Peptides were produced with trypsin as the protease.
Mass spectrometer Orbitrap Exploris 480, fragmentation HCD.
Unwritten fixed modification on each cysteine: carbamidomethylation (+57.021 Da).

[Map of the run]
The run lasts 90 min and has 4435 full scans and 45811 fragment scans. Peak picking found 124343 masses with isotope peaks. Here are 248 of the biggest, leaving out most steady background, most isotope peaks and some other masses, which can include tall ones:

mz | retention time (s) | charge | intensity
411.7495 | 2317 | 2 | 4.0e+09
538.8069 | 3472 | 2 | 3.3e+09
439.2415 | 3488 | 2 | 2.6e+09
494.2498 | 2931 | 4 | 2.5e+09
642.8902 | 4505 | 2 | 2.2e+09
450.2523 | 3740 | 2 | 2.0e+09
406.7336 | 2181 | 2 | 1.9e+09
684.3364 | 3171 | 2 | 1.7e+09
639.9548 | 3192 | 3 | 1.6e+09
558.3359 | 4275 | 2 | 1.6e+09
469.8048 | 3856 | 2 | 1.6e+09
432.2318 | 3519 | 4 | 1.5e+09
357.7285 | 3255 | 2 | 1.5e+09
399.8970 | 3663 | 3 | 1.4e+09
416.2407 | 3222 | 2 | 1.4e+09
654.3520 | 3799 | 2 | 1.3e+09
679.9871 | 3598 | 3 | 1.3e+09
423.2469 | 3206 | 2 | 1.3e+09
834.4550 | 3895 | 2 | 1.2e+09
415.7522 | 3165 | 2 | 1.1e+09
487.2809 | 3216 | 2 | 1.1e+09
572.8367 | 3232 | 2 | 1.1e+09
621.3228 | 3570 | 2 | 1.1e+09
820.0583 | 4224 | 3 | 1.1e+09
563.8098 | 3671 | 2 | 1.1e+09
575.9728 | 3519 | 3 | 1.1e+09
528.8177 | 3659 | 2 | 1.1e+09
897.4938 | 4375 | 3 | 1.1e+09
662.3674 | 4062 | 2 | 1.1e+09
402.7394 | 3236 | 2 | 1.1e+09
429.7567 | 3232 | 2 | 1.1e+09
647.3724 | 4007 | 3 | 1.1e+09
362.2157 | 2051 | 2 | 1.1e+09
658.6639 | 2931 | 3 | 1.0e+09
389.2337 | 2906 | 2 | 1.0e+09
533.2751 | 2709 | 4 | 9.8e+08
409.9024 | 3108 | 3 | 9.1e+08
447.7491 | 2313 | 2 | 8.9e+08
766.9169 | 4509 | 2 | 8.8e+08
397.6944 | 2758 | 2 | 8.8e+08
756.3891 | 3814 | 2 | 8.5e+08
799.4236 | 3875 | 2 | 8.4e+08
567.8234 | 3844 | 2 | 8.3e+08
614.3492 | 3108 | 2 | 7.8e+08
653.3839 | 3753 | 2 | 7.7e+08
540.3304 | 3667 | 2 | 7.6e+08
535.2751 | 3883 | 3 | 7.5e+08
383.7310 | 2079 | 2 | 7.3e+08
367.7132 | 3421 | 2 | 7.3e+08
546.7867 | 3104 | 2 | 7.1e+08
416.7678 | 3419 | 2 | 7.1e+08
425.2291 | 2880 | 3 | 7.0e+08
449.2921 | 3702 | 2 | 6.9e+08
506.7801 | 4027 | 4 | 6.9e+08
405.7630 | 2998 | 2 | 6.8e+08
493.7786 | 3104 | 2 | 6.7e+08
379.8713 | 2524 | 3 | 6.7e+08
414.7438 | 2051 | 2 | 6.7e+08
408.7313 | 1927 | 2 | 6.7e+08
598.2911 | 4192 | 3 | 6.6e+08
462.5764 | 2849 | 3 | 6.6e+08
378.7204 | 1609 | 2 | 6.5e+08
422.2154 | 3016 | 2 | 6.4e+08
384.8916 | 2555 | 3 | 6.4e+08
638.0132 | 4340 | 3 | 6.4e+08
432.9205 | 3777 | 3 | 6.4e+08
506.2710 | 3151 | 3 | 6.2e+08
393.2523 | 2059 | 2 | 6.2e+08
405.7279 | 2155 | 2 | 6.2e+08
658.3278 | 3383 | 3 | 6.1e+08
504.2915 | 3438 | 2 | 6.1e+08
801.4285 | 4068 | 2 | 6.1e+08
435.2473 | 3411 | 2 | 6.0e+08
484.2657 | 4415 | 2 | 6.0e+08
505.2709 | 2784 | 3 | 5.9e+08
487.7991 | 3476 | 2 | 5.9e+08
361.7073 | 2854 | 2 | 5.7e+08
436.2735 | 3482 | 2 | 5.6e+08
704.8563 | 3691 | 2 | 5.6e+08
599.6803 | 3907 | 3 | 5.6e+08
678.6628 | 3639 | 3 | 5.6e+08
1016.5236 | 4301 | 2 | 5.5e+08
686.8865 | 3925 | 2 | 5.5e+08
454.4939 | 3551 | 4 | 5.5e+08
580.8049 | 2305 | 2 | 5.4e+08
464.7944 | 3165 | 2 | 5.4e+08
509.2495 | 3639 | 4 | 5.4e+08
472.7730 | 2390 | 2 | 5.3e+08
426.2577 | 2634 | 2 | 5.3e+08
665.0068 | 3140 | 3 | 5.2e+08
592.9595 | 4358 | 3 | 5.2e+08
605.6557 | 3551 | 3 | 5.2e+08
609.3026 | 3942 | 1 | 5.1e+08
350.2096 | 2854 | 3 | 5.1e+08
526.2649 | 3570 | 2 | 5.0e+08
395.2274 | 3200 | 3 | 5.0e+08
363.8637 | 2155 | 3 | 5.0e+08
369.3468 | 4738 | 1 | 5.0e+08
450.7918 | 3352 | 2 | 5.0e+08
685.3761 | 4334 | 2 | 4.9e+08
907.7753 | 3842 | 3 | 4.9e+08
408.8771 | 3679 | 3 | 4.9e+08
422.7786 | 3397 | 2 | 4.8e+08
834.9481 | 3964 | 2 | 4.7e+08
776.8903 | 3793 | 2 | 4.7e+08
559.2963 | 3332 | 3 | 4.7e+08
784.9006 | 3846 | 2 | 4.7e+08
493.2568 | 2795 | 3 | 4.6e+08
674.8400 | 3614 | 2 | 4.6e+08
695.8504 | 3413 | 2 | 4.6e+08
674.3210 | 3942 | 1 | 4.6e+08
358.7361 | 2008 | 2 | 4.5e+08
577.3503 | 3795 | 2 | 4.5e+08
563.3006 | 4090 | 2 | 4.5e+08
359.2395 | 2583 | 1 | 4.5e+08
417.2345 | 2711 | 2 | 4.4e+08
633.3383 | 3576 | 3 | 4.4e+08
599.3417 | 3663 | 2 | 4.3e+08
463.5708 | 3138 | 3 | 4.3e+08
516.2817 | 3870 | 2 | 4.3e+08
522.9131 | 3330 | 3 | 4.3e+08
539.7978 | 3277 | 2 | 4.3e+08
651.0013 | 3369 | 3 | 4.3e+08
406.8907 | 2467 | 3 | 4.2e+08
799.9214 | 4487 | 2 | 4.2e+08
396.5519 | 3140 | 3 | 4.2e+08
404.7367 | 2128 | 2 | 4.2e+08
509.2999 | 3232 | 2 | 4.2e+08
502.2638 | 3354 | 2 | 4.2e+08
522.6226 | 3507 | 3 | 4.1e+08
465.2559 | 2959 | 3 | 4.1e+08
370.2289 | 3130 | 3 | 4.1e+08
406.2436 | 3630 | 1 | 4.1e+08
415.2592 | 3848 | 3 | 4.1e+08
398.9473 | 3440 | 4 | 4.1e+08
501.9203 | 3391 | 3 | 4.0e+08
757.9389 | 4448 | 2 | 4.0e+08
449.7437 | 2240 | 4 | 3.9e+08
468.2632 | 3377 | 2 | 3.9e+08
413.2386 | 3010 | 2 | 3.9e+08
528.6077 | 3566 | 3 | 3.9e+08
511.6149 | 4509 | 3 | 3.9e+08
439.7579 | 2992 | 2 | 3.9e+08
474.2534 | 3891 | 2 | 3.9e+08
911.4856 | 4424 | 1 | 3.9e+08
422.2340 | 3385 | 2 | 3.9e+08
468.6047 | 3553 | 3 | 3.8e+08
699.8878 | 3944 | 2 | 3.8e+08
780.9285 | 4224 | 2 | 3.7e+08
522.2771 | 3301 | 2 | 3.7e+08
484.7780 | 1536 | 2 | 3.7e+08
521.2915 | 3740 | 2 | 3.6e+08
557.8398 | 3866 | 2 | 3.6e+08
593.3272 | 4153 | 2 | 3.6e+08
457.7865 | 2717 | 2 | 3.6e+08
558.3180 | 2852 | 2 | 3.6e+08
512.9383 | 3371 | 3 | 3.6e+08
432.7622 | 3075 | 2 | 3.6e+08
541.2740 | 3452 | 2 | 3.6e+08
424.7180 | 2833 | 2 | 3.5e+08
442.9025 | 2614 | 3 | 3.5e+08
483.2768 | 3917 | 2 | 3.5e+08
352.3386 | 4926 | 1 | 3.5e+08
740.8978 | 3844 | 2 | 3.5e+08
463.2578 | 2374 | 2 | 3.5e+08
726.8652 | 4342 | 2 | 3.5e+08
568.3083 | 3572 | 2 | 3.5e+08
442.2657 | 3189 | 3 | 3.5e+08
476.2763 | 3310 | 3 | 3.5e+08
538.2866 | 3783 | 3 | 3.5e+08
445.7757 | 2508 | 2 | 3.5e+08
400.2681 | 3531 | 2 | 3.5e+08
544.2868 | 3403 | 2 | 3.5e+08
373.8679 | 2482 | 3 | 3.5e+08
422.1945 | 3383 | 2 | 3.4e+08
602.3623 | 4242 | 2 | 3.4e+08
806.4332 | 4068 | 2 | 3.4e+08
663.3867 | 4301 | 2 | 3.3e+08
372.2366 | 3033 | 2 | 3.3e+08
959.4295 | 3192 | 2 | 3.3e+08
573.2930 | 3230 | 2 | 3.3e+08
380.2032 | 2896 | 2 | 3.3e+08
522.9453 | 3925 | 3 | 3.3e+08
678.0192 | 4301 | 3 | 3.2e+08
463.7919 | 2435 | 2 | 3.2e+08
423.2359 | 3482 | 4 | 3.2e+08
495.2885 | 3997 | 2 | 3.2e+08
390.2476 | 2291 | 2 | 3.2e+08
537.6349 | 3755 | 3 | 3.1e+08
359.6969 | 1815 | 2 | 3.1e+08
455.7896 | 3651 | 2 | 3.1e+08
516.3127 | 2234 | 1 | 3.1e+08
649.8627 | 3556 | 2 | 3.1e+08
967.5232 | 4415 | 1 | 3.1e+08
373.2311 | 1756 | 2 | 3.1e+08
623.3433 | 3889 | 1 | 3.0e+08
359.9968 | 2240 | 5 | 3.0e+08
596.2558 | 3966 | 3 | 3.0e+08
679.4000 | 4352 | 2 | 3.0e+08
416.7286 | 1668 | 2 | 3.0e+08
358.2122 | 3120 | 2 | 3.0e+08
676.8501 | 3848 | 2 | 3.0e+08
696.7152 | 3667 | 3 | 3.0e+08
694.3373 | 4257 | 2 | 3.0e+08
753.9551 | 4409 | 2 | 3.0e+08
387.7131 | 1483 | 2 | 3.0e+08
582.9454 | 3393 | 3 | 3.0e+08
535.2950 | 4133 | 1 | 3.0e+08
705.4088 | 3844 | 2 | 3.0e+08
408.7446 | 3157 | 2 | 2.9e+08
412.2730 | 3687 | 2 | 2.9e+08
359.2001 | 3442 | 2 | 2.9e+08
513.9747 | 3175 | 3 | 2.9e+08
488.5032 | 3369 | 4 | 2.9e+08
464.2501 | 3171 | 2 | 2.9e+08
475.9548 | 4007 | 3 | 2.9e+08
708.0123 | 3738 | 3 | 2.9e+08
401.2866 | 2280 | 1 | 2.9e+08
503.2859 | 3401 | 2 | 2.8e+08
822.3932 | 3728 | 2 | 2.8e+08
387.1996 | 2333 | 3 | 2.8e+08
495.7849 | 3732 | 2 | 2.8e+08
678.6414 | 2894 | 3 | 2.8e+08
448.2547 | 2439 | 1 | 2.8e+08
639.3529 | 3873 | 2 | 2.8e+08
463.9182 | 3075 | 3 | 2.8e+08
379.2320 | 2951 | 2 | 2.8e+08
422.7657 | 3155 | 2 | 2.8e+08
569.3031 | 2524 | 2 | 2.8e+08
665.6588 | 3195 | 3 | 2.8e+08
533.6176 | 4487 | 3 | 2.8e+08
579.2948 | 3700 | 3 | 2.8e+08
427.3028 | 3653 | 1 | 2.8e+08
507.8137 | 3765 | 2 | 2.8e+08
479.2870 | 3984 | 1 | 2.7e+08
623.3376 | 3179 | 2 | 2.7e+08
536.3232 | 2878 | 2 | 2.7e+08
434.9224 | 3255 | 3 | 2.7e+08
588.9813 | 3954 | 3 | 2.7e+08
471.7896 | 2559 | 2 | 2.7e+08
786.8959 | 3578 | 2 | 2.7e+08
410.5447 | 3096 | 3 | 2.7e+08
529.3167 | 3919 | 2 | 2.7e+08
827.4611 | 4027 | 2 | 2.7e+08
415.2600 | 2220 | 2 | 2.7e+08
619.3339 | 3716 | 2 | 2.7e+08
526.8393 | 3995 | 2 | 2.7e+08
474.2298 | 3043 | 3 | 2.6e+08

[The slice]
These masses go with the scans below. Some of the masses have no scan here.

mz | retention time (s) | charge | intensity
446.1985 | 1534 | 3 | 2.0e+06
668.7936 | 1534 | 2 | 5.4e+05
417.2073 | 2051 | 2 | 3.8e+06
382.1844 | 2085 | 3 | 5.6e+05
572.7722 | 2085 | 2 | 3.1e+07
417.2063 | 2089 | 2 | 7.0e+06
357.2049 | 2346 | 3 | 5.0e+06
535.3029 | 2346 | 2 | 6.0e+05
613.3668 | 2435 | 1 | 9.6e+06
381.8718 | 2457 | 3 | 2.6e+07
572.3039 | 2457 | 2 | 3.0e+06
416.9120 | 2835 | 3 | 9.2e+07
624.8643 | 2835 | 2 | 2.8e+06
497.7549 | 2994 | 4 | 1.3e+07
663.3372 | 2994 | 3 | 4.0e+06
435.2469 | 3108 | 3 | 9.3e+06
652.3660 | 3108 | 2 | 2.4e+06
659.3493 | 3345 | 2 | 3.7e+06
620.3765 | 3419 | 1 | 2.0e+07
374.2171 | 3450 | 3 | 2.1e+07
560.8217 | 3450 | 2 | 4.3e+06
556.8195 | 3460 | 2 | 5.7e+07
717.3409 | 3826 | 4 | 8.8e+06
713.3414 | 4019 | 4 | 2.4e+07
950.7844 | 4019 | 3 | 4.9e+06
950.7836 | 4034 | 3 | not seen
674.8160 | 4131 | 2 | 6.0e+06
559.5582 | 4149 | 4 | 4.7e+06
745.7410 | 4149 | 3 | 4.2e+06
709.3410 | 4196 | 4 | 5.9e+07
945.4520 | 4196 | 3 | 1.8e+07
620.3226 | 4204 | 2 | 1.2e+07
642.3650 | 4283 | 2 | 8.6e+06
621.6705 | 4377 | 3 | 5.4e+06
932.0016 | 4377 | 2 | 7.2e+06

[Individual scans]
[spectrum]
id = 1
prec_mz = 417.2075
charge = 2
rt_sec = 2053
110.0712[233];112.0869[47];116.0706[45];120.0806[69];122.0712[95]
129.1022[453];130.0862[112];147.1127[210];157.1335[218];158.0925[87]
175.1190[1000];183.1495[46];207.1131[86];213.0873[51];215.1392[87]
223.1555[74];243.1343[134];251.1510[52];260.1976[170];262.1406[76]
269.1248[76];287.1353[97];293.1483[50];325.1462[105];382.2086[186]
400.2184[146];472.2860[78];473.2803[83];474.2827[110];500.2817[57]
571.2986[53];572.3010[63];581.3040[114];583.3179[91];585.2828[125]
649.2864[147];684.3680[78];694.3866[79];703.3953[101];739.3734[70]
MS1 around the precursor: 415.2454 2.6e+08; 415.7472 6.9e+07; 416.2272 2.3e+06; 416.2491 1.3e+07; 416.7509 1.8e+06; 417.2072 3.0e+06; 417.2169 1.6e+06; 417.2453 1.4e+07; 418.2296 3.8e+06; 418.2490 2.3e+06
Peak labels:
y1	147.11
y5	649.29
y5++	325.15
y1-H2O	129.10
y1-NH3	130.09
y5-CH4SO++	293.15
a2	157.13
Best match: ALPM[Oxidation]EEK - 30%

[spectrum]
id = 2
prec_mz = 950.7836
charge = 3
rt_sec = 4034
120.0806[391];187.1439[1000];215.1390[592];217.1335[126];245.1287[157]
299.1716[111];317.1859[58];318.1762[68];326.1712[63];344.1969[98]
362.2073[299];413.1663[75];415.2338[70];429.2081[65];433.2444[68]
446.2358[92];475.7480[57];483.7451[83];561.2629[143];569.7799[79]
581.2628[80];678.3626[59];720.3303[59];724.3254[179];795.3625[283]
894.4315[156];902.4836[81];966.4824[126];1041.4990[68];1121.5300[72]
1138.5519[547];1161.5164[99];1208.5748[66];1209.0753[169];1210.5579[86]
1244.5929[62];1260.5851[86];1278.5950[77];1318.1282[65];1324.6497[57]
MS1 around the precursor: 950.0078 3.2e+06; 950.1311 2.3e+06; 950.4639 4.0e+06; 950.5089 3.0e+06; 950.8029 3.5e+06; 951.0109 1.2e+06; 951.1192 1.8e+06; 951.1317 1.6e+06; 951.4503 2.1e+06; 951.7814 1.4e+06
Peak labels:
y8	966.48
y8++	483.75
b7	678.36
b12	1210.56
y8-CH4SO	902.48
imm. F	120.08
Best match: HAGAEVICTDVGMAFPLDPPELM[Oxidation]AHR - 60%

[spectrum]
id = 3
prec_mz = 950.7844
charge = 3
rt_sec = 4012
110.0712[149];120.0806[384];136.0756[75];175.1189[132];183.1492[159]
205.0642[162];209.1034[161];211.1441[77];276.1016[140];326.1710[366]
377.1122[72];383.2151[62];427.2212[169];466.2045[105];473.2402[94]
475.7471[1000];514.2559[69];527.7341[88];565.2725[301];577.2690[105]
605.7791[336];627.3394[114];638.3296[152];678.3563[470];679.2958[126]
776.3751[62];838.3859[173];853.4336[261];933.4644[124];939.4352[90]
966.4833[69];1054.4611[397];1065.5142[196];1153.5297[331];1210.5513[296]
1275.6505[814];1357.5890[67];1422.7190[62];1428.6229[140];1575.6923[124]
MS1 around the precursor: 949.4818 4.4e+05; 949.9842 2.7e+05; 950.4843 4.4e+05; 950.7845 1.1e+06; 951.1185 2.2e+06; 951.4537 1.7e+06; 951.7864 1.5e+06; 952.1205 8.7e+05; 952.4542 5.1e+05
Peak labels:
y1	175.12
y3	383.22
y4	514.26
y5	627.34
y7	853.43
y7++	427.22
y8++	475.75
y9	1065.51
y11	1275.65
y11++	638.33
y12	1422.72
b2	209.10
b5	466.20
b6	565.27
b7	678.36
b8	838.39
b9	939.44
b10	1054.46
b10++	527.73
b11	1153.53
b11++	577.27
b12	1210.55
b12++	605.78
b13	1357.59
b13++	679.30
b14	1428.62
b15	1575.69
y8-NH3	933.46
internal-PL-CO	183.15
internal-GM[Oxidation]	205.06
internal-PL	211.14
internal-GM[Oxidation]A	276.10
internal-PLD	326.17
internal-CTD	377.11
internal-FPLD	473.24
imm. H	110.07
imm. F	120.08
Best match: HAGAEVICTDVGM[Oxidation]AFPLDPPELMAHR - 99%

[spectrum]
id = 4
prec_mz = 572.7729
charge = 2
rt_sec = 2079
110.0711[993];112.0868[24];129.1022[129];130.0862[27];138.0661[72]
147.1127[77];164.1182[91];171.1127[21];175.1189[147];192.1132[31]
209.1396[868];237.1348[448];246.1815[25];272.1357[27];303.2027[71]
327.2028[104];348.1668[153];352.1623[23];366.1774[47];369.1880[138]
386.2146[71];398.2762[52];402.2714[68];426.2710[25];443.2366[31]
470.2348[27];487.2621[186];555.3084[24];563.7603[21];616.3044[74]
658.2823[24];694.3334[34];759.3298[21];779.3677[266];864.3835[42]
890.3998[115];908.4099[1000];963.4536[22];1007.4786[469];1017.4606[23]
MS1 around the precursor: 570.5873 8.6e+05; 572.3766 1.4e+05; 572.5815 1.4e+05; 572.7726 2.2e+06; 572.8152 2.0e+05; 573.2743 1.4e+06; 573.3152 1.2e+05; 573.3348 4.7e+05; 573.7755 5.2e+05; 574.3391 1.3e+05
Peak labels:
y1	175.12
y3	386.21
y4	487.26
y5	616.30
y6	779.37
y7	908.41
y8	1007.48
b2	237.13
b3	366.18
b5	658.28
b6	759.33
y2-NH3	272.14
y3-NH3	369.19
y4-NH3	470.23
y7-H2O	890.40
b3-H2O	348.17
a2	209.14
imm. H	110.07
imm. R-NH3	112.09
Best match: HVEYETPNR - 99%

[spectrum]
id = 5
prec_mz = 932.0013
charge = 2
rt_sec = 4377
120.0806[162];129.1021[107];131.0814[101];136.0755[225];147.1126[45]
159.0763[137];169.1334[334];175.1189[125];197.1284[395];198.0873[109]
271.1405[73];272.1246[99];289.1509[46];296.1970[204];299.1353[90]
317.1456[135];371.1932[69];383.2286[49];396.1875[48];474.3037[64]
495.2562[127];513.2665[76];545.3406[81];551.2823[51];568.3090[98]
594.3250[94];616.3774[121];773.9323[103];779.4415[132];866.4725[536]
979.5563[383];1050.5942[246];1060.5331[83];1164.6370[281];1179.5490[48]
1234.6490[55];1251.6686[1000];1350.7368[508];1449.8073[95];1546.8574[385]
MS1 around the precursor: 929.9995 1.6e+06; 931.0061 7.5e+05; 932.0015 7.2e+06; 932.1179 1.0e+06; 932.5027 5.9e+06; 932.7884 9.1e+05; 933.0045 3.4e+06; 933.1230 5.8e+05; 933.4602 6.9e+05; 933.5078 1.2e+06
Peak labels:
y1	175.12
y4	474.30
y5	545.34
y6	616.38
y7	779.44
y8	866.47
y9	979.56
y10	1050.59
y11	1164.64
y12	1251.67
y13	1350.74
y14	1449.81
y15	1546.86
y15++	773.93
b2	159.08
b4	317.15
b6	513.27
y12-NH3	1234.65
b3-H2O	198.09
b4-H2O	299.14
b5-H2O	396.19
b6-H2O	495.26
b7-H2O	594.33
a2	131.08
a4	289.15
internal-PV-CO	169.13
internal-PV	197.13
internal-PVV	296.20
internal-PVVS	383.23
internal-PVVSNA	568.31
imm. Y	136.08
Best match: ASGTPVVSNAISYAASLVR - 99%

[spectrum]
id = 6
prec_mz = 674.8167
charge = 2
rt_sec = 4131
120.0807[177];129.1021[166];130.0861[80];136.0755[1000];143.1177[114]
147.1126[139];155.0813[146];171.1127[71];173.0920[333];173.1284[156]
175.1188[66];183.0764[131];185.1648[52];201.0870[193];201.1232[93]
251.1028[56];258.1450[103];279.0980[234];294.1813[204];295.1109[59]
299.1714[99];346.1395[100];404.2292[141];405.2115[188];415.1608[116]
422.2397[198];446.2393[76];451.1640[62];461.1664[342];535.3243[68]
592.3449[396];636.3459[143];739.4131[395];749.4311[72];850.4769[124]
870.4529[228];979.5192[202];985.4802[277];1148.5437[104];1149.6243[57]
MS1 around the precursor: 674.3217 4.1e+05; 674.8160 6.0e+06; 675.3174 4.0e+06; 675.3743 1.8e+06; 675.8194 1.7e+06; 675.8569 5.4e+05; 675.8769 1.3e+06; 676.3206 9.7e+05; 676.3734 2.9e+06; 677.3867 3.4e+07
Peak labels:
y1	147.11
y2	294.18
y3	422.24
y4	535.32
y5	592.34
y6	739.41
y7	870.45
y8	985.48
y9	1148.54
b2	201.09
y1-H2O	129.10
y1-NH3	130.09
y3-H2O	404.23
y3-NH3	405.21
b2-H2O	183.08
b3-H2O	346.14
b4-H2O	461.17
a2	173.09
internal-GI-CO	143.12
internal-GI	171.11
internal-YD-CO	251.10
internal-YD	279.10
internal-GIQ	299.17
internal-FGIQ	446.24
internal-DMFG	451.16
imm. F	120.08
imm. Y	136.08
Best match: EAYDMFGIQFK - 99%

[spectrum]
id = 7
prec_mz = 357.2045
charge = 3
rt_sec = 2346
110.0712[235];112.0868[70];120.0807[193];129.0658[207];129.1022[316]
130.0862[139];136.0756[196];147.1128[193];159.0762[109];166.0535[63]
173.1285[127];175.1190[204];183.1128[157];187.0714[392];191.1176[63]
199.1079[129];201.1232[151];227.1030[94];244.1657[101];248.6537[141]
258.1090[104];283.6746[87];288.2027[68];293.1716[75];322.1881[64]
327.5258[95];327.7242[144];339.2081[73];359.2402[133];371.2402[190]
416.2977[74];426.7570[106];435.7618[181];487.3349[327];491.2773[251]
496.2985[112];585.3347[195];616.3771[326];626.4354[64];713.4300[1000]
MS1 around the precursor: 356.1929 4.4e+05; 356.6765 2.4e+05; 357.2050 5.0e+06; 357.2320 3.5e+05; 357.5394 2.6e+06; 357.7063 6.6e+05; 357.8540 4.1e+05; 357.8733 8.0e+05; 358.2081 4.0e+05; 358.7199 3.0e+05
Peak labels:
y1	147.11
y3	416.30
y4	487.33
y5	616.38
y6	713.43
b2	129.07
b3	258.11
y1-H2O	129.10
y1-NH3	130.09
imm. R-NH3	112.09
Best match: AGEVPEAIRK - 99%

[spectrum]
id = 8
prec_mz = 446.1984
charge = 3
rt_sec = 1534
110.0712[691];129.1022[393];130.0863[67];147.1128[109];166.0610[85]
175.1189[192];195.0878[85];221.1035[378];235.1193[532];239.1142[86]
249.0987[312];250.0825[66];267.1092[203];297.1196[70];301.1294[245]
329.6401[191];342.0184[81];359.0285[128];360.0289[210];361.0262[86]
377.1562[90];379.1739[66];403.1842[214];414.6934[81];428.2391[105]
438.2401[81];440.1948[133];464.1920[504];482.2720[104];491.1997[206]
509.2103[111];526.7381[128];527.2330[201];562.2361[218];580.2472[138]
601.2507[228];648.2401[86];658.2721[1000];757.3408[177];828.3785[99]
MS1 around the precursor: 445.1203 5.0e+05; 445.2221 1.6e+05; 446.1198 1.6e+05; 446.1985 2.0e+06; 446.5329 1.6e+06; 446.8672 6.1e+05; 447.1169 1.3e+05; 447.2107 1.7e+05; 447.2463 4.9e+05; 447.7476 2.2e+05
Peak labels:
y1	175.12
y3	464.19
y4	601.25
y4++	301.13
y5	658.27
y5++	329.64
y6	757.34
y6++	379.17
y7	828.38
y7++	414.69
y10+++	403.18
b2	267.11
b4	509.21
b5	580.25
y9-H2O++	526.74
y9-NH3++	527.23
b2-H2O	249.10
b3-H2O	377.16
b4-H2O	491.20
b5-H2O	562.24
a2	239.11
p-H2O+++	440.19
internal-GH	195.09
imm. H	110.07
Best match: EHQNAVGHCER - 99%

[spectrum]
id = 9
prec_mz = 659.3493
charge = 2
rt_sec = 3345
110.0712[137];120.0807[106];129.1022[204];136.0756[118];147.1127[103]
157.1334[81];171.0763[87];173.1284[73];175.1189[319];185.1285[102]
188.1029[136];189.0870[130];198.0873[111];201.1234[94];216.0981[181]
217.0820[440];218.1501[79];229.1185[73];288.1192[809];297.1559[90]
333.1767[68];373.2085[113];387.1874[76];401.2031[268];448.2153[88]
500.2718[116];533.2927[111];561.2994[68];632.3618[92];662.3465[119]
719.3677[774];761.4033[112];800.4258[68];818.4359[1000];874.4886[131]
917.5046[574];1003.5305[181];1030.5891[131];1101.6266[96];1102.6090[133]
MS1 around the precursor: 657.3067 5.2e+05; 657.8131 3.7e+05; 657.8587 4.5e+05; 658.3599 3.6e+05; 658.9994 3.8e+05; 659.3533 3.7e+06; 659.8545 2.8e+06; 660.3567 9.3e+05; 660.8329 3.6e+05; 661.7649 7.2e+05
Peak labels:
y1	147.11
y2	218.15
y3	333.18
y5	533.29
y6	632.36
y7	761.40
y8	874.49
y9	1003.53
y10	1102.61
b2	216.10
y1-H2O	129.10
y2-NH3	201.12
b2-H2O	198.09
b3-H2O	297.16
a2	188.10
internal-TVDA	387.19
Best match: NTVELEVTVDAK - 99%
Apparently also in the isolation window: SEALVVGTISADR/2 at m/z 659.35, with y1 175.12, b2 217.08, b3 288.12, b4 401.20, y4 448.22, b5 500.27, y5 561.30, y6 662.35, y7 719.37, y8 818.44, y9 917.50, y10 1030.59, y11 1101.63

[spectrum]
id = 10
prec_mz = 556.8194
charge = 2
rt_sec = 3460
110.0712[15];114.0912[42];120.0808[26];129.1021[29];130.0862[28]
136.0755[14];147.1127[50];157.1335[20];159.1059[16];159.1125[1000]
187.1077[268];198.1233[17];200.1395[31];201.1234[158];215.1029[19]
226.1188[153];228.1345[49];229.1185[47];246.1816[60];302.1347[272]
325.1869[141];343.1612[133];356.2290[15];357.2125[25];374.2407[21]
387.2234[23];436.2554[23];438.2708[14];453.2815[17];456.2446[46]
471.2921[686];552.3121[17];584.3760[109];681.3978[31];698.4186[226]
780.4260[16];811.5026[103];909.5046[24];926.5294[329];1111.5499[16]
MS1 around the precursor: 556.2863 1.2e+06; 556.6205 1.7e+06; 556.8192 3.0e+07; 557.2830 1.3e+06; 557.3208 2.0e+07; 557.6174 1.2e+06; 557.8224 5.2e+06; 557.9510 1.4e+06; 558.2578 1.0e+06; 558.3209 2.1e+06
Peak labels:
y1	147.11
y2	246.18
y3	374.24
y4	471.29
y5	584.38
y6	698.42
y7	811.50
y8	926.53
b2	187.11
b3	302.13
y1-H2O	129.10
y1-NH3	130.09
y3-H2O	356.23
y3-NH3	357.21
y4-H2O	453.28
y6-NH3	681.40
y8-NH3	909.50
a2	159.11
internal-PQ-CO	198.12
internal-IN-CO	200.14
internal-DI-CO	201.12
internal-VD	215.10
internal-PQ	226.12
internal-IN	228.13
internal-DI	229.12
internal-NLP	325.19
internal-DIN	343.16
internal-INLP	438.27
internal-DINL	456.24
Best match: SVDINLPQVK - 99%

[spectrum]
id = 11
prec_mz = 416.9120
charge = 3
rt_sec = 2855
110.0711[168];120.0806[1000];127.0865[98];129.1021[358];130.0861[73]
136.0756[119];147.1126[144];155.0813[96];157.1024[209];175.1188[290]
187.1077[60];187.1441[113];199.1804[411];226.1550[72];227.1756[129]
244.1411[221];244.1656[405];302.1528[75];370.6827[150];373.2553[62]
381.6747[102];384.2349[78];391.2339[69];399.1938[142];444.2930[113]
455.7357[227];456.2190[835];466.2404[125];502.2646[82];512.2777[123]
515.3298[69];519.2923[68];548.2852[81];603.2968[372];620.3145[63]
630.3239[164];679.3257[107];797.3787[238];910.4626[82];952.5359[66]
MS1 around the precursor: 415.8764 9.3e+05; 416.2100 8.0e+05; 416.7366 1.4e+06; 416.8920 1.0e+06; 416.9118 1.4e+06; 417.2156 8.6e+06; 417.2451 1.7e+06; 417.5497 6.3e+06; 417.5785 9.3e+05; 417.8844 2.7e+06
Peak labels:
y1	175.12
y8	952.54
imm. F	120.08
Best match: AKPGFGQFIKR - 60%

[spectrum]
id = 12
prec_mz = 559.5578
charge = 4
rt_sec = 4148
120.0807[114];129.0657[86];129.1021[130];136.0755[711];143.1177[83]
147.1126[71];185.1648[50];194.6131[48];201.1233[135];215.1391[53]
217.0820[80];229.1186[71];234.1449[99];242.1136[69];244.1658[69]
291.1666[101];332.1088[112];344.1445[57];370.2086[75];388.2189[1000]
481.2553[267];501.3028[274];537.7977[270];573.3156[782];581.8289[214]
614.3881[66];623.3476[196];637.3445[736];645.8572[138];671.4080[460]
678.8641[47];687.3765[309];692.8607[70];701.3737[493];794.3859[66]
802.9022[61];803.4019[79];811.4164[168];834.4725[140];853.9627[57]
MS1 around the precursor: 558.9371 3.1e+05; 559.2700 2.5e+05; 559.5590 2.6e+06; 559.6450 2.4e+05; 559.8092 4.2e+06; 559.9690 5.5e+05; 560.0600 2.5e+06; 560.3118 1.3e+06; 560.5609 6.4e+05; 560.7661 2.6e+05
Peak labels:
y1	147.11
y2	234.14
y3	291.17
y4	388.22
y4++	194.61
y5	501.30
y6	614.39
y7	671.41
y8	834.47
b8++	481.26
b9++	537.80
b10++	573.32
b11++	637.34
b12++	701.37
b14++	811.42
y1-H2O	129.10
y4-H2O	370.21
b12-NH3++	692.86
b14-NH3++	802.90
internal-DL-CO	201.12
internal-DL	229.12
internal-PGS	242.11
imm. F	120.08
imm. Y	136.08
b14-NH3++ M+1	803.40
Best match: MRFAALRDLAQQYGILPGSK - 99%

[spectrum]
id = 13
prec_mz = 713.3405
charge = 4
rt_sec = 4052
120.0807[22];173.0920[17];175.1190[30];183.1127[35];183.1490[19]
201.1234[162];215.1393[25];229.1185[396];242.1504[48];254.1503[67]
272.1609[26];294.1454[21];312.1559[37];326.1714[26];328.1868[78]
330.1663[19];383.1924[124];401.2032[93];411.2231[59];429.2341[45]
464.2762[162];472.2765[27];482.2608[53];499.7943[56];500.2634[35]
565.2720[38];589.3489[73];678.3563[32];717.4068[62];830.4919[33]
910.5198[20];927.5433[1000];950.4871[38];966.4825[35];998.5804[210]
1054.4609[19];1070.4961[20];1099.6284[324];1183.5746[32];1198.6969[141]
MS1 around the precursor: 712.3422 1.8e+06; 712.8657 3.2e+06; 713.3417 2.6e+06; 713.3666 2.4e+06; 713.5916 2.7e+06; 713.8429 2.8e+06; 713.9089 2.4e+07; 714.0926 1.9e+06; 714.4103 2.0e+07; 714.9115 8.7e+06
Peak labels:
y1	175.12
y8	966.48
b6	565.27
b7	678.36
b10	1054.46
imm. F	120.08
Best match: HAGAEVICTDVGMAFPLDPPELM[Oxidation]AHR - 30%; or HAGAEVICTDVGM[Oxidation]AFPLDPPELMAHR - 25%
The doubt is over which residue is modified.
Apparently also in the isolation window: VEVTAPLQGMILR/2 at m/z 713.91, with b2 229.12, b3 328.19, b4 429.23, y5 589.35, y6 717.41, y7 830.49, y8 927.54, y9 998.58, y10 1099.63, y11 1198.70

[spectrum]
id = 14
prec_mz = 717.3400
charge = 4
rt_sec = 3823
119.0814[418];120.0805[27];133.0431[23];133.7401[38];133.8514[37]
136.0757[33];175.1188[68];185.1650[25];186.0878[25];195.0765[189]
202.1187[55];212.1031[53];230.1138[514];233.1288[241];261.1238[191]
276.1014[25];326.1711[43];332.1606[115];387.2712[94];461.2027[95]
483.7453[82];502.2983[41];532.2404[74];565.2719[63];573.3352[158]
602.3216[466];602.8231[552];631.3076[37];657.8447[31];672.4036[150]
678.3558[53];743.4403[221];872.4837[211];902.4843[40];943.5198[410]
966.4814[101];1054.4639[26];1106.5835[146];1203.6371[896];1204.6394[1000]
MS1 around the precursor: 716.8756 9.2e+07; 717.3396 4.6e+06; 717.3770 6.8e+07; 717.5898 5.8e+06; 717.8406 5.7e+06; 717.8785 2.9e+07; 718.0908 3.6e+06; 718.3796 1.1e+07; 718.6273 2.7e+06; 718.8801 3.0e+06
Relative to scan 3, the neutral mass is about 16.00 Da heavier. Shared peaks include that scan's b6, b7, b10 and y1. Shifted by that mass, divided by the ion's charge: scan 3's y8++ to 483.75.
Peak labels:
y1	175.12
y8	966.48
y8++	483.75
b6	565.27
b7	678.36
b10	1054.46
y8-CH4SO	902.48
imm. F	120.08
imm. C(cam)	133.04
Best match: HAGAEVICTDVGM[Oxidation]AFPLDPPELM[Oxidation]AHR - 60%
Apparently also in the isolation window: TQPYAEAVADLVR/2 at m/z 716.88, with b2 230.11, y3 387.27, y4 502.30, y5 573.34, y6 672.40, y7 743.44, y8 872.48, y9 943.52, y10 1106.58, y11 1203.64

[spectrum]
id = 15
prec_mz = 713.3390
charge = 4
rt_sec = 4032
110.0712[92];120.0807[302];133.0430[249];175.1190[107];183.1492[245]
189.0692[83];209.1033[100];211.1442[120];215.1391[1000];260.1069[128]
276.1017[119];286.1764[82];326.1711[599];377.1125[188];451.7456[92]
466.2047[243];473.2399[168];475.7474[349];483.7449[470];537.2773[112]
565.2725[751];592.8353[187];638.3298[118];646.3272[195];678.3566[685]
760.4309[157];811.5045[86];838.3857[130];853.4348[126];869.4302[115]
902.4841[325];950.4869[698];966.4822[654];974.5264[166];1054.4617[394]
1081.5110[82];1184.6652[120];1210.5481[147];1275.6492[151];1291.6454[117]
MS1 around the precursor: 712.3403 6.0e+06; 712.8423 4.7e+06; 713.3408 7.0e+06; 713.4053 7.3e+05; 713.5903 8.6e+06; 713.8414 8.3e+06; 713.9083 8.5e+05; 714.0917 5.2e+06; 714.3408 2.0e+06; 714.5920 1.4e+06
The same neutral mass as scan 3, in a different charge state and at about the same time. A modification may sit on another residue here, which would move the fragments between the two sites. The peaks in common include that scan's b2, b5, b6, b7, b8, b10, b12 and y1.
Peak labels:
y1	175.12
y7	869.43
y8	966.48
y8++	483.74
y9	1081.51
y11	1291.65
y11++	646.33
b2	209.10
b5	466.20
b6	565.27
b7	678.36
b8	838.39
b10	1054.46
b12	1210.55
y8-CH4SO	902.48
y8-CH4SO++	451.75
a6	537.28
internal-PL-CO	183.15
internal-GM	189.07
internal-PL	211.14
internal-GMA	260.11
internal-PLD	326.17
internal-CTD	377.11
internal-FPLD	473.24
imm. H	110.07
imm. F	120.08
imm. C(cam)	133.04
Best match: HAGAEVICTDVGMAFPLDPPELM[Oxidation]AHR - 90%

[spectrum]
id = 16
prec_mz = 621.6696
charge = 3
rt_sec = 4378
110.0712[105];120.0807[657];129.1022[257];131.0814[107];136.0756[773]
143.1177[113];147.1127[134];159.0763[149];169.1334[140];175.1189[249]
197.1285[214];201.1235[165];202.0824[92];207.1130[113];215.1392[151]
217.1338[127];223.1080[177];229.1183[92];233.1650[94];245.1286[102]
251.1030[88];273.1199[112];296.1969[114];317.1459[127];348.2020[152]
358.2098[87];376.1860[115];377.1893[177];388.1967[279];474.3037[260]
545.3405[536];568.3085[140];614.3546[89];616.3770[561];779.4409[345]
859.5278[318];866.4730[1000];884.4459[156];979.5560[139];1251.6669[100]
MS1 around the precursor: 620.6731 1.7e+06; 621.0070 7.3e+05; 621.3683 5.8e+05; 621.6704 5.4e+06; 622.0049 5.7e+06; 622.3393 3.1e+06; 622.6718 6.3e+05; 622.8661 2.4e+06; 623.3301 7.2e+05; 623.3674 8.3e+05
The same neutral mass as scan 5, at another charge and at about the same time. Recurring here: scan 5's y1, y4, y5, y6, y7, y8, y9 and y12.
Peak labels:
y1	175.12
y4	474.30
y5	545.34
y6	616.38
y7	779.44
y8	866.47
y9	979.56
y12	1251.67
b2	159.08
b4	317.15
b10	884.45
a2	131.08
internal-PV-CO	169.13
internal-PV	197.13
internal-IS	201.12
internal-SN	202.08
internal-SY-CO	223.11
internal-SY	251.10
internal-SNA	273.12
internal-PVV	296.20
internal-PVVSNA	568.31
imm. Y	136.08
Best match: ASGTPVVSNAISYAASLVR - 99%

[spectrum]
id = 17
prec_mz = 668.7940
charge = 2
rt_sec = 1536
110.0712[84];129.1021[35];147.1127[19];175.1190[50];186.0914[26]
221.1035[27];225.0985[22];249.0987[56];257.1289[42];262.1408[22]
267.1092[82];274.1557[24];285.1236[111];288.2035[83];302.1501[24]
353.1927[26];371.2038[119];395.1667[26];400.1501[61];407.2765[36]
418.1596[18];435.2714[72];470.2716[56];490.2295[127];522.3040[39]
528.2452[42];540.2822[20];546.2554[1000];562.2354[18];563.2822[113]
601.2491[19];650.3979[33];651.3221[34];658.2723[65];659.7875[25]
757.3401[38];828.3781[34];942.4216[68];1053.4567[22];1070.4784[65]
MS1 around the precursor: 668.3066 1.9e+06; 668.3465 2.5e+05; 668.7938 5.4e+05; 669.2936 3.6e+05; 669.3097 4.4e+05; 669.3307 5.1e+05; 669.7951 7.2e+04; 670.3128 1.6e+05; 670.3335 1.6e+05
The same neutral mass as scan 8, in a different charge state and at about the same time. Shared peaks include that scan's b2, y1, y4, y5, y6 and y7.
Peak labels:
y1	175.12
y4	601.25
y5	658.27
y6	757.34
y7	828.38
y8	942.42
y9	1070.48
b2	267.11
b3	395.17
y9-NH3	1053.46
b2-H2O	249.10
b5-H2O	562.24
p-H2O++	659.79
imm. H	110.07
Best match: EHQNAVGHCER - 99%

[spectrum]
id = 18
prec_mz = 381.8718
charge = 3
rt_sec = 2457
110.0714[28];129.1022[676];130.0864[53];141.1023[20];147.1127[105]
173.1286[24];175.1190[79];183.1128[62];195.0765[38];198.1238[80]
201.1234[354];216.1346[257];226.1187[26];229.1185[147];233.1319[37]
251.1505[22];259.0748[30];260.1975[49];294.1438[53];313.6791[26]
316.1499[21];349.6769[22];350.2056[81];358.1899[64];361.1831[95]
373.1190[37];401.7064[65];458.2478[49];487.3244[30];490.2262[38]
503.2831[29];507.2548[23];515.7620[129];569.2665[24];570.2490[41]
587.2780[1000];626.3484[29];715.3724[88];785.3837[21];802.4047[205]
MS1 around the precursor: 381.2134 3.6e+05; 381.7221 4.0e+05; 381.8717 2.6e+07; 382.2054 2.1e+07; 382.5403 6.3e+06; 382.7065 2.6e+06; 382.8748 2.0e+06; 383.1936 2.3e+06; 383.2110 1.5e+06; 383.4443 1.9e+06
Peak labels:
y1	175.12
y3	361.18
y4	490.23
y5	587.28
y5++	294.14
y6	715.37
y6++	358.19
y7	802.40
y7++	401.71
y8++	458.25
y9++	515.76
b2	229.12
y5-H2O	569.27
y5-NH3	570.25
y6-NH3++	349.68
y7-NH3	785.38
a2	201.12
internal-SK-H2O	198.12
internal-SK	216.13
internal-DLS	316.15
Best match: IDLSKPEGER - 99%

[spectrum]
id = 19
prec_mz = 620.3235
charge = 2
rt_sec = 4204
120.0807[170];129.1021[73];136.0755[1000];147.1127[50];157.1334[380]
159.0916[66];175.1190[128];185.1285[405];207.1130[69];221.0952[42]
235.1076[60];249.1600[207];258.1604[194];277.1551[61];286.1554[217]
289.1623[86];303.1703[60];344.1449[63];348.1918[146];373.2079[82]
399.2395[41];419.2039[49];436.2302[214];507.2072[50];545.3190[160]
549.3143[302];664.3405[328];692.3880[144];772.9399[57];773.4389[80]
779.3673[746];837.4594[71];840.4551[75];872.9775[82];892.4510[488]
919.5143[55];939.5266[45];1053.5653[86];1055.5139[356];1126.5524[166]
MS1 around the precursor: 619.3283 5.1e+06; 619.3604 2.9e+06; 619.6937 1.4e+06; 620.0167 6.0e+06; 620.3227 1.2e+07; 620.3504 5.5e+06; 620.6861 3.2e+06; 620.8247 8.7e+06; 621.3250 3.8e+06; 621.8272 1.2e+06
Peak labels:
y1	175.12
y3	289.16
y4	436.23
y5	549.31
y6	664.34
y7	779.37
y8	892.45
y9	1055.51
y10	1126.55
b2	185.13
b3	348.19
y4-NH3	419.20
a2	157.13
internal-AY-CO	207.11
internal-AY	235.11
internal-YL-CO	249.16
internal-YL	277.16
internal-LDD	344.14
internal-YLDD	507.21
imm. F	120.08
imm. Y	136.08
Best match: LAYLDDIFGGR - 99%
Apparently also in the isolation window: LAETRPTAVNLFWALR/3 at m/z 620.02, with y4 545.32, y5 692.39, b8 840.46, y7 919.51, b9 939.53, b10 1053.57

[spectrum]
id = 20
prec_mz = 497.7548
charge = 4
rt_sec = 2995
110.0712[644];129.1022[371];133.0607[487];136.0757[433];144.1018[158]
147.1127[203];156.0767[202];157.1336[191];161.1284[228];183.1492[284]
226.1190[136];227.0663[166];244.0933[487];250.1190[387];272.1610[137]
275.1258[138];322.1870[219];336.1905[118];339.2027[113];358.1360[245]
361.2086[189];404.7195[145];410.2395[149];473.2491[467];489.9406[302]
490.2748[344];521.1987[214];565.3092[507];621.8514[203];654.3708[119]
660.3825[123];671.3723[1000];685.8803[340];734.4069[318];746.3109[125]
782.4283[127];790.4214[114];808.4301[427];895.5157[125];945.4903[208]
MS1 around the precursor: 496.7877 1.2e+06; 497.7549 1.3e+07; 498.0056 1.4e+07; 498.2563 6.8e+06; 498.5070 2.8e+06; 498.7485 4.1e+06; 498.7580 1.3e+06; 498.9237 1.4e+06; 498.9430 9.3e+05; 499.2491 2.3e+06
Peak labels:
y1	147.11
y3	361.21
y6	671.37
y6++	336.19
y7	808.43
y7++	404.72
y8	945.49
y8++	473.25
y10++	565.31
y11++	621.85
y13++	685.88
y14++	734.41
y14+++	489.94
b2	244.09
b3	358.14
b4	521.20
b7	746.31
y1-H2O	129.10
y2-H2O	272.16
y7-H2O	790.42
b2-NH3	227.07
internal-PGA	226.12
internal-HH	275.13
internal-AIH	322.19
internal-PGAI	339.20
internal-PGAIA	410.24
imm. H	110.07
imm. Y	136.08
y14+++ M+1	490.27
Best match: DQNYPGAIAIHHPNVAE[Methyl]K - 90%

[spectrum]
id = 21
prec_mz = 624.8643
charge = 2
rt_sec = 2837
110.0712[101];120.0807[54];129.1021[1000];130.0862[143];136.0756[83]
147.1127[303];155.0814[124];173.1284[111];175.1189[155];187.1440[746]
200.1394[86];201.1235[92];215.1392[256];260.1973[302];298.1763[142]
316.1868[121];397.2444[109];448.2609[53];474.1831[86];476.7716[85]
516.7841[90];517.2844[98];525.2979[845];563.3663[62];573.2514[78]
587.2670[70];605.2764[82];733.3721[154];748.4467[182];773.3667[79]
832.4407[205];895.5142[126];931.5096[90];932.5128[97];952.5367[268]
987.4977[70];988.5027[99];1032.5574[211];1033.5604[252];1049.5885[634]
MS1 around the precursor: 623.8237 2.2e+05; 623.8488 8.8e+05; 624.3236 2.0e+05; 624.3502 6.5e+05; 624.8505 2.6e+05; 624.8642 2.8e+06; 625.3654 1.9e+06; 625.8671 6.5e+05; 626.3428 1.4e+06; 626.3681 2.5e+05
Peak labels:
y1	175.12
y4	563.37
y6	748.45
y7	895.51
y7++	448.26
y8	952.54
y8++	476.77
y9	1049.59
y9++	525.30
b2	200.14
y9-NH3	1032.56
y9-NH3++	516.78
imm. F	120.08
y9-NH3++ M+1	517.28
y9-NH3 M+1	1033.56
Best match: AKPGFGQFIKR - 99%

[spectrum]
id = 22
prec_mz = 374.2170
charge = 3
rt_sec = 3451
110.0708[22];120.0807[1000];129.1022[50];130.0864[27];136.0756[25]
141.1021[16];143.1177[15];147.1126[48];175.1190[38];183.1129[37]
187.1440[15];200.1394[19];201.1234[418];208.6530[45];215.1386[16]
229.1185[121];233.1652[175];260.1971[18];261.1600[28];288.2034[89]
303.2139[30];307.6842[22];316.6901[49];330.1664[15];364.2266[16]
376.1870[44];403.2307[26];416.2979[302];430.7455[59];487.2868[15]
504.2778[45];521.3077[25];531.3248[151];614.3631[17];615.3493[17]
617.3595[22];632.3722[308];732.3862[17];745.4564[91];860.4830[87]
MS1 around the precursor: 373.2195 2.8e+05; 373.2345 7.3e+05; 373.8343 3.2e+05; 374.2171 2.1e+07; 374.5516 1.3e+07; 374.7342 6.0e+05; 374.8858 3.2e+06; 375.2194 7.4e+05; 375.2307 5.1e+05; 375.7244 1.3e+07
Peak labels:
y1	147.11
y2	303.21
y3	416.30
y3++	208.65
y4	531.32
y5	632.37
y5++	316.69
y6	745.46
y7	860.48
y7++	430.75
y8++	487.29
b2	261.16
b3	376.19
y1-H2O	129.10
y1-NH3	130.09
y3-NH3++	200.14
y5-H2O	614.36
y5-NH3	615.35
y5-H2O++	307.68
y6-H2O++	364.23
a2	233.17
internal-LT-CO	187.14
internal-LD-CO	201.12
internal-LT	215.14
internal-LD	229.12
internal-DLT	330.17
imm. F	120.08
Best match: FLDLTDIRK - 99%

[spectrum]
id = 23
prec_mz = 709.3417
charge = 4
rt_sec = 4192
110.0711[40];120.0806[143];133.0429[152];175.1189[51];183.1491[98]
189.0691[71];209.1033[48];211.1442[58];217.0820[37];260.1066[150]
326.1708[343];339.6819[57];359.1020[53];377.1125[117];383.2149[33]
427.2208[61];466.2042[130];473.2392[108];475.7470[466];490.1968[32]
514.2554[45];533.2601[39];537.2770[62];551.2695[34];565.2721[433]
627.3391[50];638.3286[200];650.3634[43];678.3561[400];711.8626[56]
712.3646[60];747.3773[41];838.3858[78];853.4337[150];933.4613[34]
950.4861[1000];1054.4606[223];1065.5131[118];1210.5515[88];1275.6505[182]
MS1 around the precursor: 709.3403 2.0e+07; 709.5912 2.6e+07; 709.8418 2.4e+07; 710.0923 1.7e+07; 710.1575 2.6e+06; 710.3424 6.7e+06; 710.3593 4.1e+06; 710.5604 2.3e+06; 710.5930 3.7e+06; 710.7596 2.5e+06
Against scan 15, this peptide measures about 15.99 Da lighter. Shared peaks include scan 15's b2, b5, b6, b7, b8, b10, b12 and y1. Moved by the same mass, divided by the ion's charge: that scan's y7 to 853.43, y8 to 950.49, y8++ to 475.75, y9 to 1065.51, y11 to 1275.65.
Peak labels:
y1	175.12
y3	383.21
y4	514.26
y5	627.34
y7	853.43
y7++	427.22
y8	950.49
y8++	475.75
y9	1065.51
y9++	533.26
y11	1275.65
y11++	638.33
y12++	711.86
y13++	747.38
b2	209.10
b5	466.20
b6	565.27
b7	678.36
b7++	339.68
b8	838.39
b10	1054.46
b12	1210.55
y8-NH3	933.46
a6	537.28
a7	650.36
internal-PL-CO	183.15
internal-GM	189.07
internal-PL	211.14
internal-TD	217.08
internal-GMA	260.11
internal-PLD	326.17
internal-CTD-H2O	359.10
internal-CTD	377.11
internal-FPLD	473.24
internal-ICTD	490.20
imm. H	110.07
imm. F	120.08
imm. C(cam)	133.04
y12++ M+1	712.36
Best match: HAGAEVICTDVGMAFPLDPPELMAHR - 99%

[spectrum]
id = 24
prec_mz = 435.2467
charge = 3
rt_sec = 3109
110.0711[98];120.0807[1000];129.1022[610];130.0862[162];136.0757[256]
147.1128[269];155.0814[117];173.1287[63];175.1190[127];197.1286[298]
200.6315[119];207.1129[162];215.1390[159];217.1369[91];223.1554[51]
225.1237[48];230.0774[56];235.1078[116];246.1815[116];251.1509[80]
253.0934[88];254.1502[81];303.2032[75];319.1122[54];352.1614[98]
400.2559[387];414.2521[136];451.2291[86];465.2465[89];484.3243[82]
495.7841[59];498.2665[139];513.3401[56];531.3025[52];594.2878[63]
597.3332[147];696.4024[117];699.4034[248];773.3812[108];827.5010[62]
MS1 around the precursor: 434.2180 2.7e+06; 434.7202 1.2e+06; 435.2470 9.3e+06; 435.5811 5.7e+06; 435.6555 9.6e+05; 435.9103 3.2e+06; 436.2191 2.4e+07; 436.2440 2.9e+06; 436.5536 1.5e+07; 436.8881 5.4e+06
Peak labels:
y1	147.11
y2	246.18
y3	303.20
y4	400.26
y4++	200.63
y5	513.34
y7	699.40
y8	827.50
y8++	414.25
y9++	495.78
y10++	531.30
y1-H2O	129.10
y1-NH3	130.09
b2-H2O	225.12
b7-H2O	773.38
a2	215.14
internal-PGV	254.15
imm. Y	136.08
Best match: ELAYKGELPGVK - 99%

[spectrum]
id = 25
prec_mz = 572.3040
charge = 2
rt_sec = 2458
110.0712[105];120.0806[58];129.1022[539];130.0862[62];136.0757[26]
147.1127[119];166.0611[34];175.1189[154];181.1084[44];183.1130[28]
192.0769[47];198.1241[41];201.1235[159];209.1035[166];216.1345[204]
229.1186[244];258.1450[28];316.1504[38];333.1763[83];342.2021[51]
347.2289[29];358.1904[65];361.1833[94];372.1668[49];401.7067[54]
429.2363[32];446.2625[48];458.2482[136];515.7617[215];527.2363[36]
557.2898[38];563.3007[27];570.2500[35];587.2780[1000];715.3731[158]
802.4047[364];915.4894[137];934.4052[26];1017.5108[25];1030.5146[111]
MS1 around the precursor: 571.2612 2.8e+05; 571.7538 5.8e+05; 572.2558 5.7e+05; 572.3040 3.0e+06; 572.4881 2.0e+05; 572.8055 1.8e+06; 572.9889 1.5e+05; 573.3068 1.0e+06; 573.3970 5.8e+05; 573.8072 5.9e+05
Same neutral mass as scan 18, at another charge and at about the same time. Shared peaks include that scan's y3, y5, y6, y6++, y7, y7++, y8++ and y9++.
Peak labels:
y1	175.12
y3	361.18
y5	587.28
y6	715.37
y6++	358.19
y7	802.40
y7++	401.71
y8	915.49
y8++	458.25
y9	1030.51
y9++	515.76
b2	229.12
b3	342.20
b4	429.24
y5-NH3	570.25
a2	201.12
p-H2O++	563.30
internal-SK-H2O	198.12
internal-SK	216.13
internal-DLS	316.15
Best match: IDLSKPEGER - 99%

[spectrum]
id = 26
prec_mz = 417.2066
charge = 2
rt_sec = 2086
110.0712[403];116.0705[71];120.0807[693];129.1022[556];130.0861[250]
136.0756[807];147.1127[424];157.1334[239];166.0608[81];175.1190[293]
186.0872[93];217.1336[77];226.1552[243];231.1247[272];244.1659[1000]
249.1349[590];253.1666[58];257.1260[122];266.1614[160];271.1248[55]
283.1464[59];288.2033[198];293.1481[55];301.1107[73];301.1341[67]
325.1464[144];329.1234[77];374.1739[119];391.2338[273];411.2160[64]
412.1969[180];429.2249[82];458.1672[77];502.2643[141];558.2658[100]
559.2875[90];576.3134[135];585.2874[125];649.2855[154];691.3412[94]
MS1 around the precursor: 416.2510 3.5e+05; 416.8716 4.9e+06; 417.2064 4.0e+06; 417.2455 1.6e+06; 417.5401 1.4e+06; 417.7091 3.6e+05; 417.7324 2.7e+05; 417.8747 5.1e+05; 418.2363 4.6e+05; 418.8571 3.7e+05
Peak labels:
y1	147.11
y5	649.29
y5++	325.15
y1-H2O	129.10
y1-NH3	130.09
y5-CH4SO	585.29
y5-CH4SO++	293.15
a2	157.13
Best match: ALPM[Oxidation]EEK - 65%; or ALEEM[Oxidation]PK - 20%
The fragments do not clearly separate these candidates.

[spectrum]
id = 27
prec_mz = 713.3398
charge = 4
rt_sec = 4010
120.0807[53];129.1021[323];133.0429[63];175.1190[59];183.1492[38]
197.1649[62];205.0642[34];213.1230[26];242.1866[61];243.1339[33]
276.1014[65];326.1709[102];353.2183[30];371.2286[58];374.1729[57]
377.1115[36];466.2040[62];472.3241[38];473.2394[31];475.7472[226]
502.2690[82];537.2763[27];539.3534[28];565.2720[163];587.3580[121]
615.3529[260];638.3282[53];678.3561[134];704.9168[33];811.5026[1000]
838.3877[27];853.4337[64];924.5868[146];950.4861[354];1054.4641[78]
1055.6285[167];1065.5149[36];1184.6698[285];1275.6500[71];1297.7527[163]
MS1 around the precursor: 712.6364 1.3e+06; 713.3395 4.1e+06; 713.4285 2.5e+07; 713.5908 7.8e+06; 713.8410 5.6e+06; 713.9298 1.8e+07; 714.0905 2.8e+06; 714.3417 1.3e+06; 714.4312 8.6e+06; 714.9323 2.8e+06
Same neutral mass as scan 3, at another charge and at about the same time. Recurring here: scan 3's b8, b10, y1, y7, y8++, y9, y11 and y11++.
Peak labels:
y1	175.12
y7	853.43
y8	950.49
y8++	475.75
y9	1065.51
y11	1275.65
y11++	638.33
b5	466.20
b6	565.27
b7	678.36
b8	838.39
b10	1054.46
a6	537.28
internal-GM[Oxidation]A	276.10
internal-PLD	326.17
internal-ELM	374.17
internal-CTD	377.11
internal-FPLD	473.24
imm. F	120.08
imm. C(cam)	133.04
Best match: HAGAEVICTDVGM[Oxidation]AFPLDPPELMAHR - 90%
Apparently also in the isolation window: KLEMIPLEVVVR/2 at m/z 713.43, with b2 242.19, b3 371.23, y4 472.32, b4 502.27, b5 615.35, y7 811.50, y8 924.59, y9 1055.63, y10 1184.67, y11 1297.75

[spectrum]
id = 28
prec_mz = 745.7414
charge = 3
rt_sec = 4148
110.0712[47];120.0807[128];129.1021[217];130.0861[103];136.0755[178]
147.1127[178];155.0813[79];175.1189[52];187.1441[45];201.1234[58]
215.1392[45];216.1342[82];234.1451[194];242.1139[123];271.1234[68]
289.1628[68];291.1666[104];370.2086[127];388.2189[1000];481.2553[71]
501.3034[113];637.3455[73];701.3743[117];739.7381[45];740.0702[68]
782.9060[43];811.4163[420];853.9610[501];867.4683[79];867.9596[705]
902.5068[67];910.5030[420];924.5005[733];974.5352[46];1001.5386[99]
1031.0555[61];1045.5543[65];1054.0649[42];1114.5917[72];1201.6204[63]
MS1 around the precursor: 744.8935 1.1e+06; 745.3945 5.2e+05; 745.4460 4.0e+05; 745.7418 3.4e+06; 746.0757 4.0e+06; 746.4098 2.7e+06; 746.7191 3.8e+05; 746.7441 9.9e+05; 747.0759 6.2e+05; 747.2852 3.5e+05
Same neutral mass as scan 12, in a different charge state and at about the same time. The peaks in common include scan 12's b11++, b12++, b14++, y1, y2, y3, y4 and y5.
Peak labels:
y1	147.11
y2	234.15
y3	291.17
y4	388.22
y5	501.30
y18++	974.54
b8++	481.26
b11++	637.35
b12++	701.37
b13++	782.91
b14++	811.42
b15++	867.96
b16++	924.50
b18++	1001.54
y1-H2O	129.10
y1-NH3	130.09
y2-H2O	216.13
y4-H2O	370.21
b2-NH3	271.12
p-H2O+++	739.74
p-NH3+++	740.07
internal-PG	155.08
internal-PGS	242.11
imm. F	120.08
imm. Y	136.08
Best match: MRFAALRDLAQQYGILPGSK - 99%

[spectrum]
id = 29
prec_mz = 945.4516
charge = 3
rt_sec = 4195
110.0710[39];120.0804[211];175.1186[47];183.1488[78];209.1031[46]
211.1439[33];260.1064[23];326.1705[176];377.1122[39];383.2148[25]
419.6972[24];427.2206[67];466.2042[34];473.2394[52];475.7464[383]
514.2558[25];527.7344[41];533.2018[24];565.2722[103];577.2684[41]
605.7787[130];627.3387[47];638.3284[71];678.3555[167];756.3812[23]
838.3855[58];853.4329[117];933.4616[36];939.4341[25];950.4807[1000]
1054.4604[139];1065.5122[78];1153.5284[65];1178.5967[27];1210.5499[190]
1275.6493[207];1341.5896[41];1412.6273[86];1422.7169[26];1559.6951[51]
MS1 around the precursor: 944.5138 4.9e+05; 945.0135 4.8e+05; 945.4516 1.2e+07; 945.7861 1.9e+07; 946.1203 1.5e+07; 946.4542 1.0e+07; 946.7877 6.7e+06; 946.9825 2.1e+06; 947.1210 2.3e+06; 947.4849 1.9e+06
Same neutral mass as scan 23, in a different charge state and at about the same time. The peaks in common include that scan's y5, y7, y7++, y8, y8++, y9, y11 and y11++.
Peak labels:
y1	175.12
y3	383.21
y4	514.26
y5	627.34
y6	756.38
y7	853.43
y7++	427.22
y8	950.48
y8++	475.75
y9	1065.51
y10	1178.60
y11	1275.65
y11++	638.33
y12	1422.72
b2	209.10
b5	466.20
b6	565.27
b7	678.36
b8	838.39
b8++	419.70
b9	939.43
b10	1054.46
b10++	527.73
b11	1153.53
b11++	577.27
b12	1210.55
b12++	605.78
b13	1341.59
b14	1412.63
b15	1559.70
y8-NH3	933.46
internal-PL-CO	183.15
internal-PL	211.14
internal-GMA	260.11
internal-PLD	326.17
internal-CTD	377.11
internal-FPLD	473.24
imm. H	110.07
imm. F	120.08
Best match: HAGAEVICTDVGMAFPLDPPELMAHR - 99%

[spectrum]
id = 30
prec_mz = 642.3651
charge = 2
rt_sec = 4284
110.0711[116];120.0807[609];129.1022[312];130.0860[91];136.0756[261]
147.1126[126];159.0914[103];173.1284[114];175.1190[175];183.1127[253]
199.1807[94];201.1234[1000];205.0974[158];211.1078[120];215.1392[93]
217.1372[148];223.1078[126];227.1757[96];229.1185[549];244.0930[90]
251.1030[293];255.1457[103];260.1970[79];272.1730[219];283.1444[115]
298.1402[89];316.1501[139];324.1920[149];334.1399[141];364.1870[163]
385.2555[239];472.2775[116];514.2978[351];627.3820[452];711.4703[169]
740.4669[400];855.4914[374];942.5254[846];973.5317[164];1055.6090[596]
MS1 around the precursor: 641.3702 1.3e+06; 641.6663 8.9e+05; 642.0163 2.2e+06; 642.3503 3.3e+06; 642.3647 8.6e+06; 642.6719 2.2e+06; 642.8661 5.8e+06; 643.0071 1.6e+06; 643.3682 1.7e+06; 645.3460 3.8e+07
Peak labels:
y1	175.12
y2	272.17
y3	385.26
y4	514.30
y5	627.38
y6	740.47
y7	855.49
y8	942.53
y9	1055.61
b2	229.12
y2-NH3	255.15
b2-H2O	211.11
b3-H2O	324.19
a2	201.12
internal-LL-CO	199.18
internal-LL	227.18
internal-LSD-H2O	298.14
internal-LSD	316.15
Best match: EVLSDLLELPR - 99%

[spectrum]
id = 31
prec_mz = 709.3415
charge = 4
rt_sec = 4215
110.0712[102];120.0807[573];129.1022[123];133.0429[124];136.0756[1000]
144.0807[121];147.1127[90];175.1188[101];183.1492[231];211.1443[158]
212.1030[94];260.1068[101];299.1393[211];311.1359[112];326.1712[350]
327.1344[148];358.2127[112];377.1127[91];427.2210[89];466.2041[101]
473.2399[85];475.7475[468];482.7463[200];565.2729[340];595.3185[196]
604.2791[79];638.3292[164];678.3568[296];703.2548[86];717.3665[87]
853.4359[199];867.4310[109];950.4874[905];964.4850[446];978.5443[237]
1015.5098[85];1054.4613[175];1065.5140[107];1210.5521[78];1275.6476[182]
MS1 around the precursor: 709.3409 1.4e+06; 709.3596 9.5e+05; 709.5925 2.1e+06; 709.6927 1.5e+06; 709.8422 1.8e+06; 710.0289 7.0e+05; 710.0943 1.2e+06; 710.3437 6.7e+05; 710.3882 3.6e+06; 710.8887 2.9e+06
The same precursor as scan 23 and at about the same time. The peaks in common include that scan's y1, y7, y7++, y8, y8++, y9, y11 and y11++.
Peak labels:
y1	175.12
y7	853.44
y7++	427.22
y8	950.49
y8++	475.75
y9	1065.51
y11	1275.65
y11++	638.33
b5	466.20
b6	565.27
b7	678.36
b10	1054.46
b12	1210.55
internal-PL-CO	183.15
internal-PL	211.14
internal-GMA	260.11
internal-PLD	326.17
internal-FPL	358.21
internal-CTD	377.11
internal-FPLD	473.24
imm. H	110.07
imm. F	120.08
imm. C(cam)	133.04
Best match: HAGAEVICTDVGMAFPLDPPELMAHR - 90%

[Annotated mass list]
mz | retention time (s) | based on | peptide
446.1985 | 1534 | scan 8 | EHQNAVGHCER
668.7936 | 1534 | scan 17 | EHQNAVGHCER
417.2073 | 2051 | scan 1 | ALPM[Oxidation]EEK (only a guess)
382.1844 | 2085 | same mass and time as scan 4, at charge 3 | HVEYETPNR
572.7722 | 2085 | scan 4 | HVEYETPNR
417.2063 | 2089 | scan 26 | ALPM[Oxidation]EEK (uncertain)
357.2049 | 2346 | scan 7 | AGEVPEAIRK
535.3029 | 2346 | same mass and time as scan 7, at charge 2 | AGEVPEAIRK
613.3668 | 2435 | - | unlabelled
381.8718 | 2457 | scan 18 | IDLSKPEGER
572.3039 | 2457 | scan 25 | IDLSKPEGER
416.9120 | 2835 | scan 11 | AKPGFGQFIKR (uncertain)
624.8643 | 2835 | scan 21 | AKPGFGQFIKR
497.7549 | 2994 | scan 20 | DQNYPGAIAIHHPNVAE[Methyl]K
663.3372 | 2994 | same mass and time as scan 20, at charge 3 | DQNYPGAIAIHHPNVAE[Methyl]K
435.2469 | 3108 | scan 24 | ELAYKGELPGVK
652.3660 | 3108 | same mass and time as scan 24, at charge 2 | ELAYKGELPGVK
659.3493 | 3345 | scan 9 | NTVELEVTVDAK
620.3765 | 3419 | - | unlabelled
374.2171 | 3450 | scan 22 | FLDLTDIRK
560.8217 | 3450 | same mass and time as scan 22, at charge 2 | FLDLTDIRK
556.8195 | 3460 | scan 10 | SVDINLPQVK
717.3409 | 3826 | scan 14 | HAGAEVICTDVGM[Oxidation]AFPLDPPELM[Oxidation]AHR (uncertain)
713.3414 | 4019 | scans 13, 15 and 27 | HAGAEVICTDVGM[Oxidation]AFPLDPPELMAHR
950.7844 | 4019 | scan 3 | HAGAEVICTDVGM[Oxidation]AFPLDPPELMAHR
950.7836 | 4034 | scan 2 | HAGAEVICTDVGMAFPLDPPELM[Oxidation]AHR (uncertain)
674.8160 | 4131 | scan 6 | EAYDMFGIQFK
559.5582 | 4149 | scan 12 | MRFAALRDLAQQYGILPGSK
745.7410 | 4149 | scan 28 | MRFAALRDLAQQYGILPGSK
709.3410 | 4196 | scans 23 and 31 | HAGAEVICTDVGMAFPLDPPELMAHR
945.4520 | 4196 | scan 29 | HAGAEVICTDVGMAFPLDPPELMAHR
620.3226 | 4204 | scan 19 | LAYLDDIFGGR
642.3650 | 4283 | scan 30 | EVLSDLLELPR
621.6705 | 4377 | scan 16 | ASGTPVVSNAISYAASLVR
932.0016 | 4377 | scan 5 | ASGTPVVSNAISYAASLVR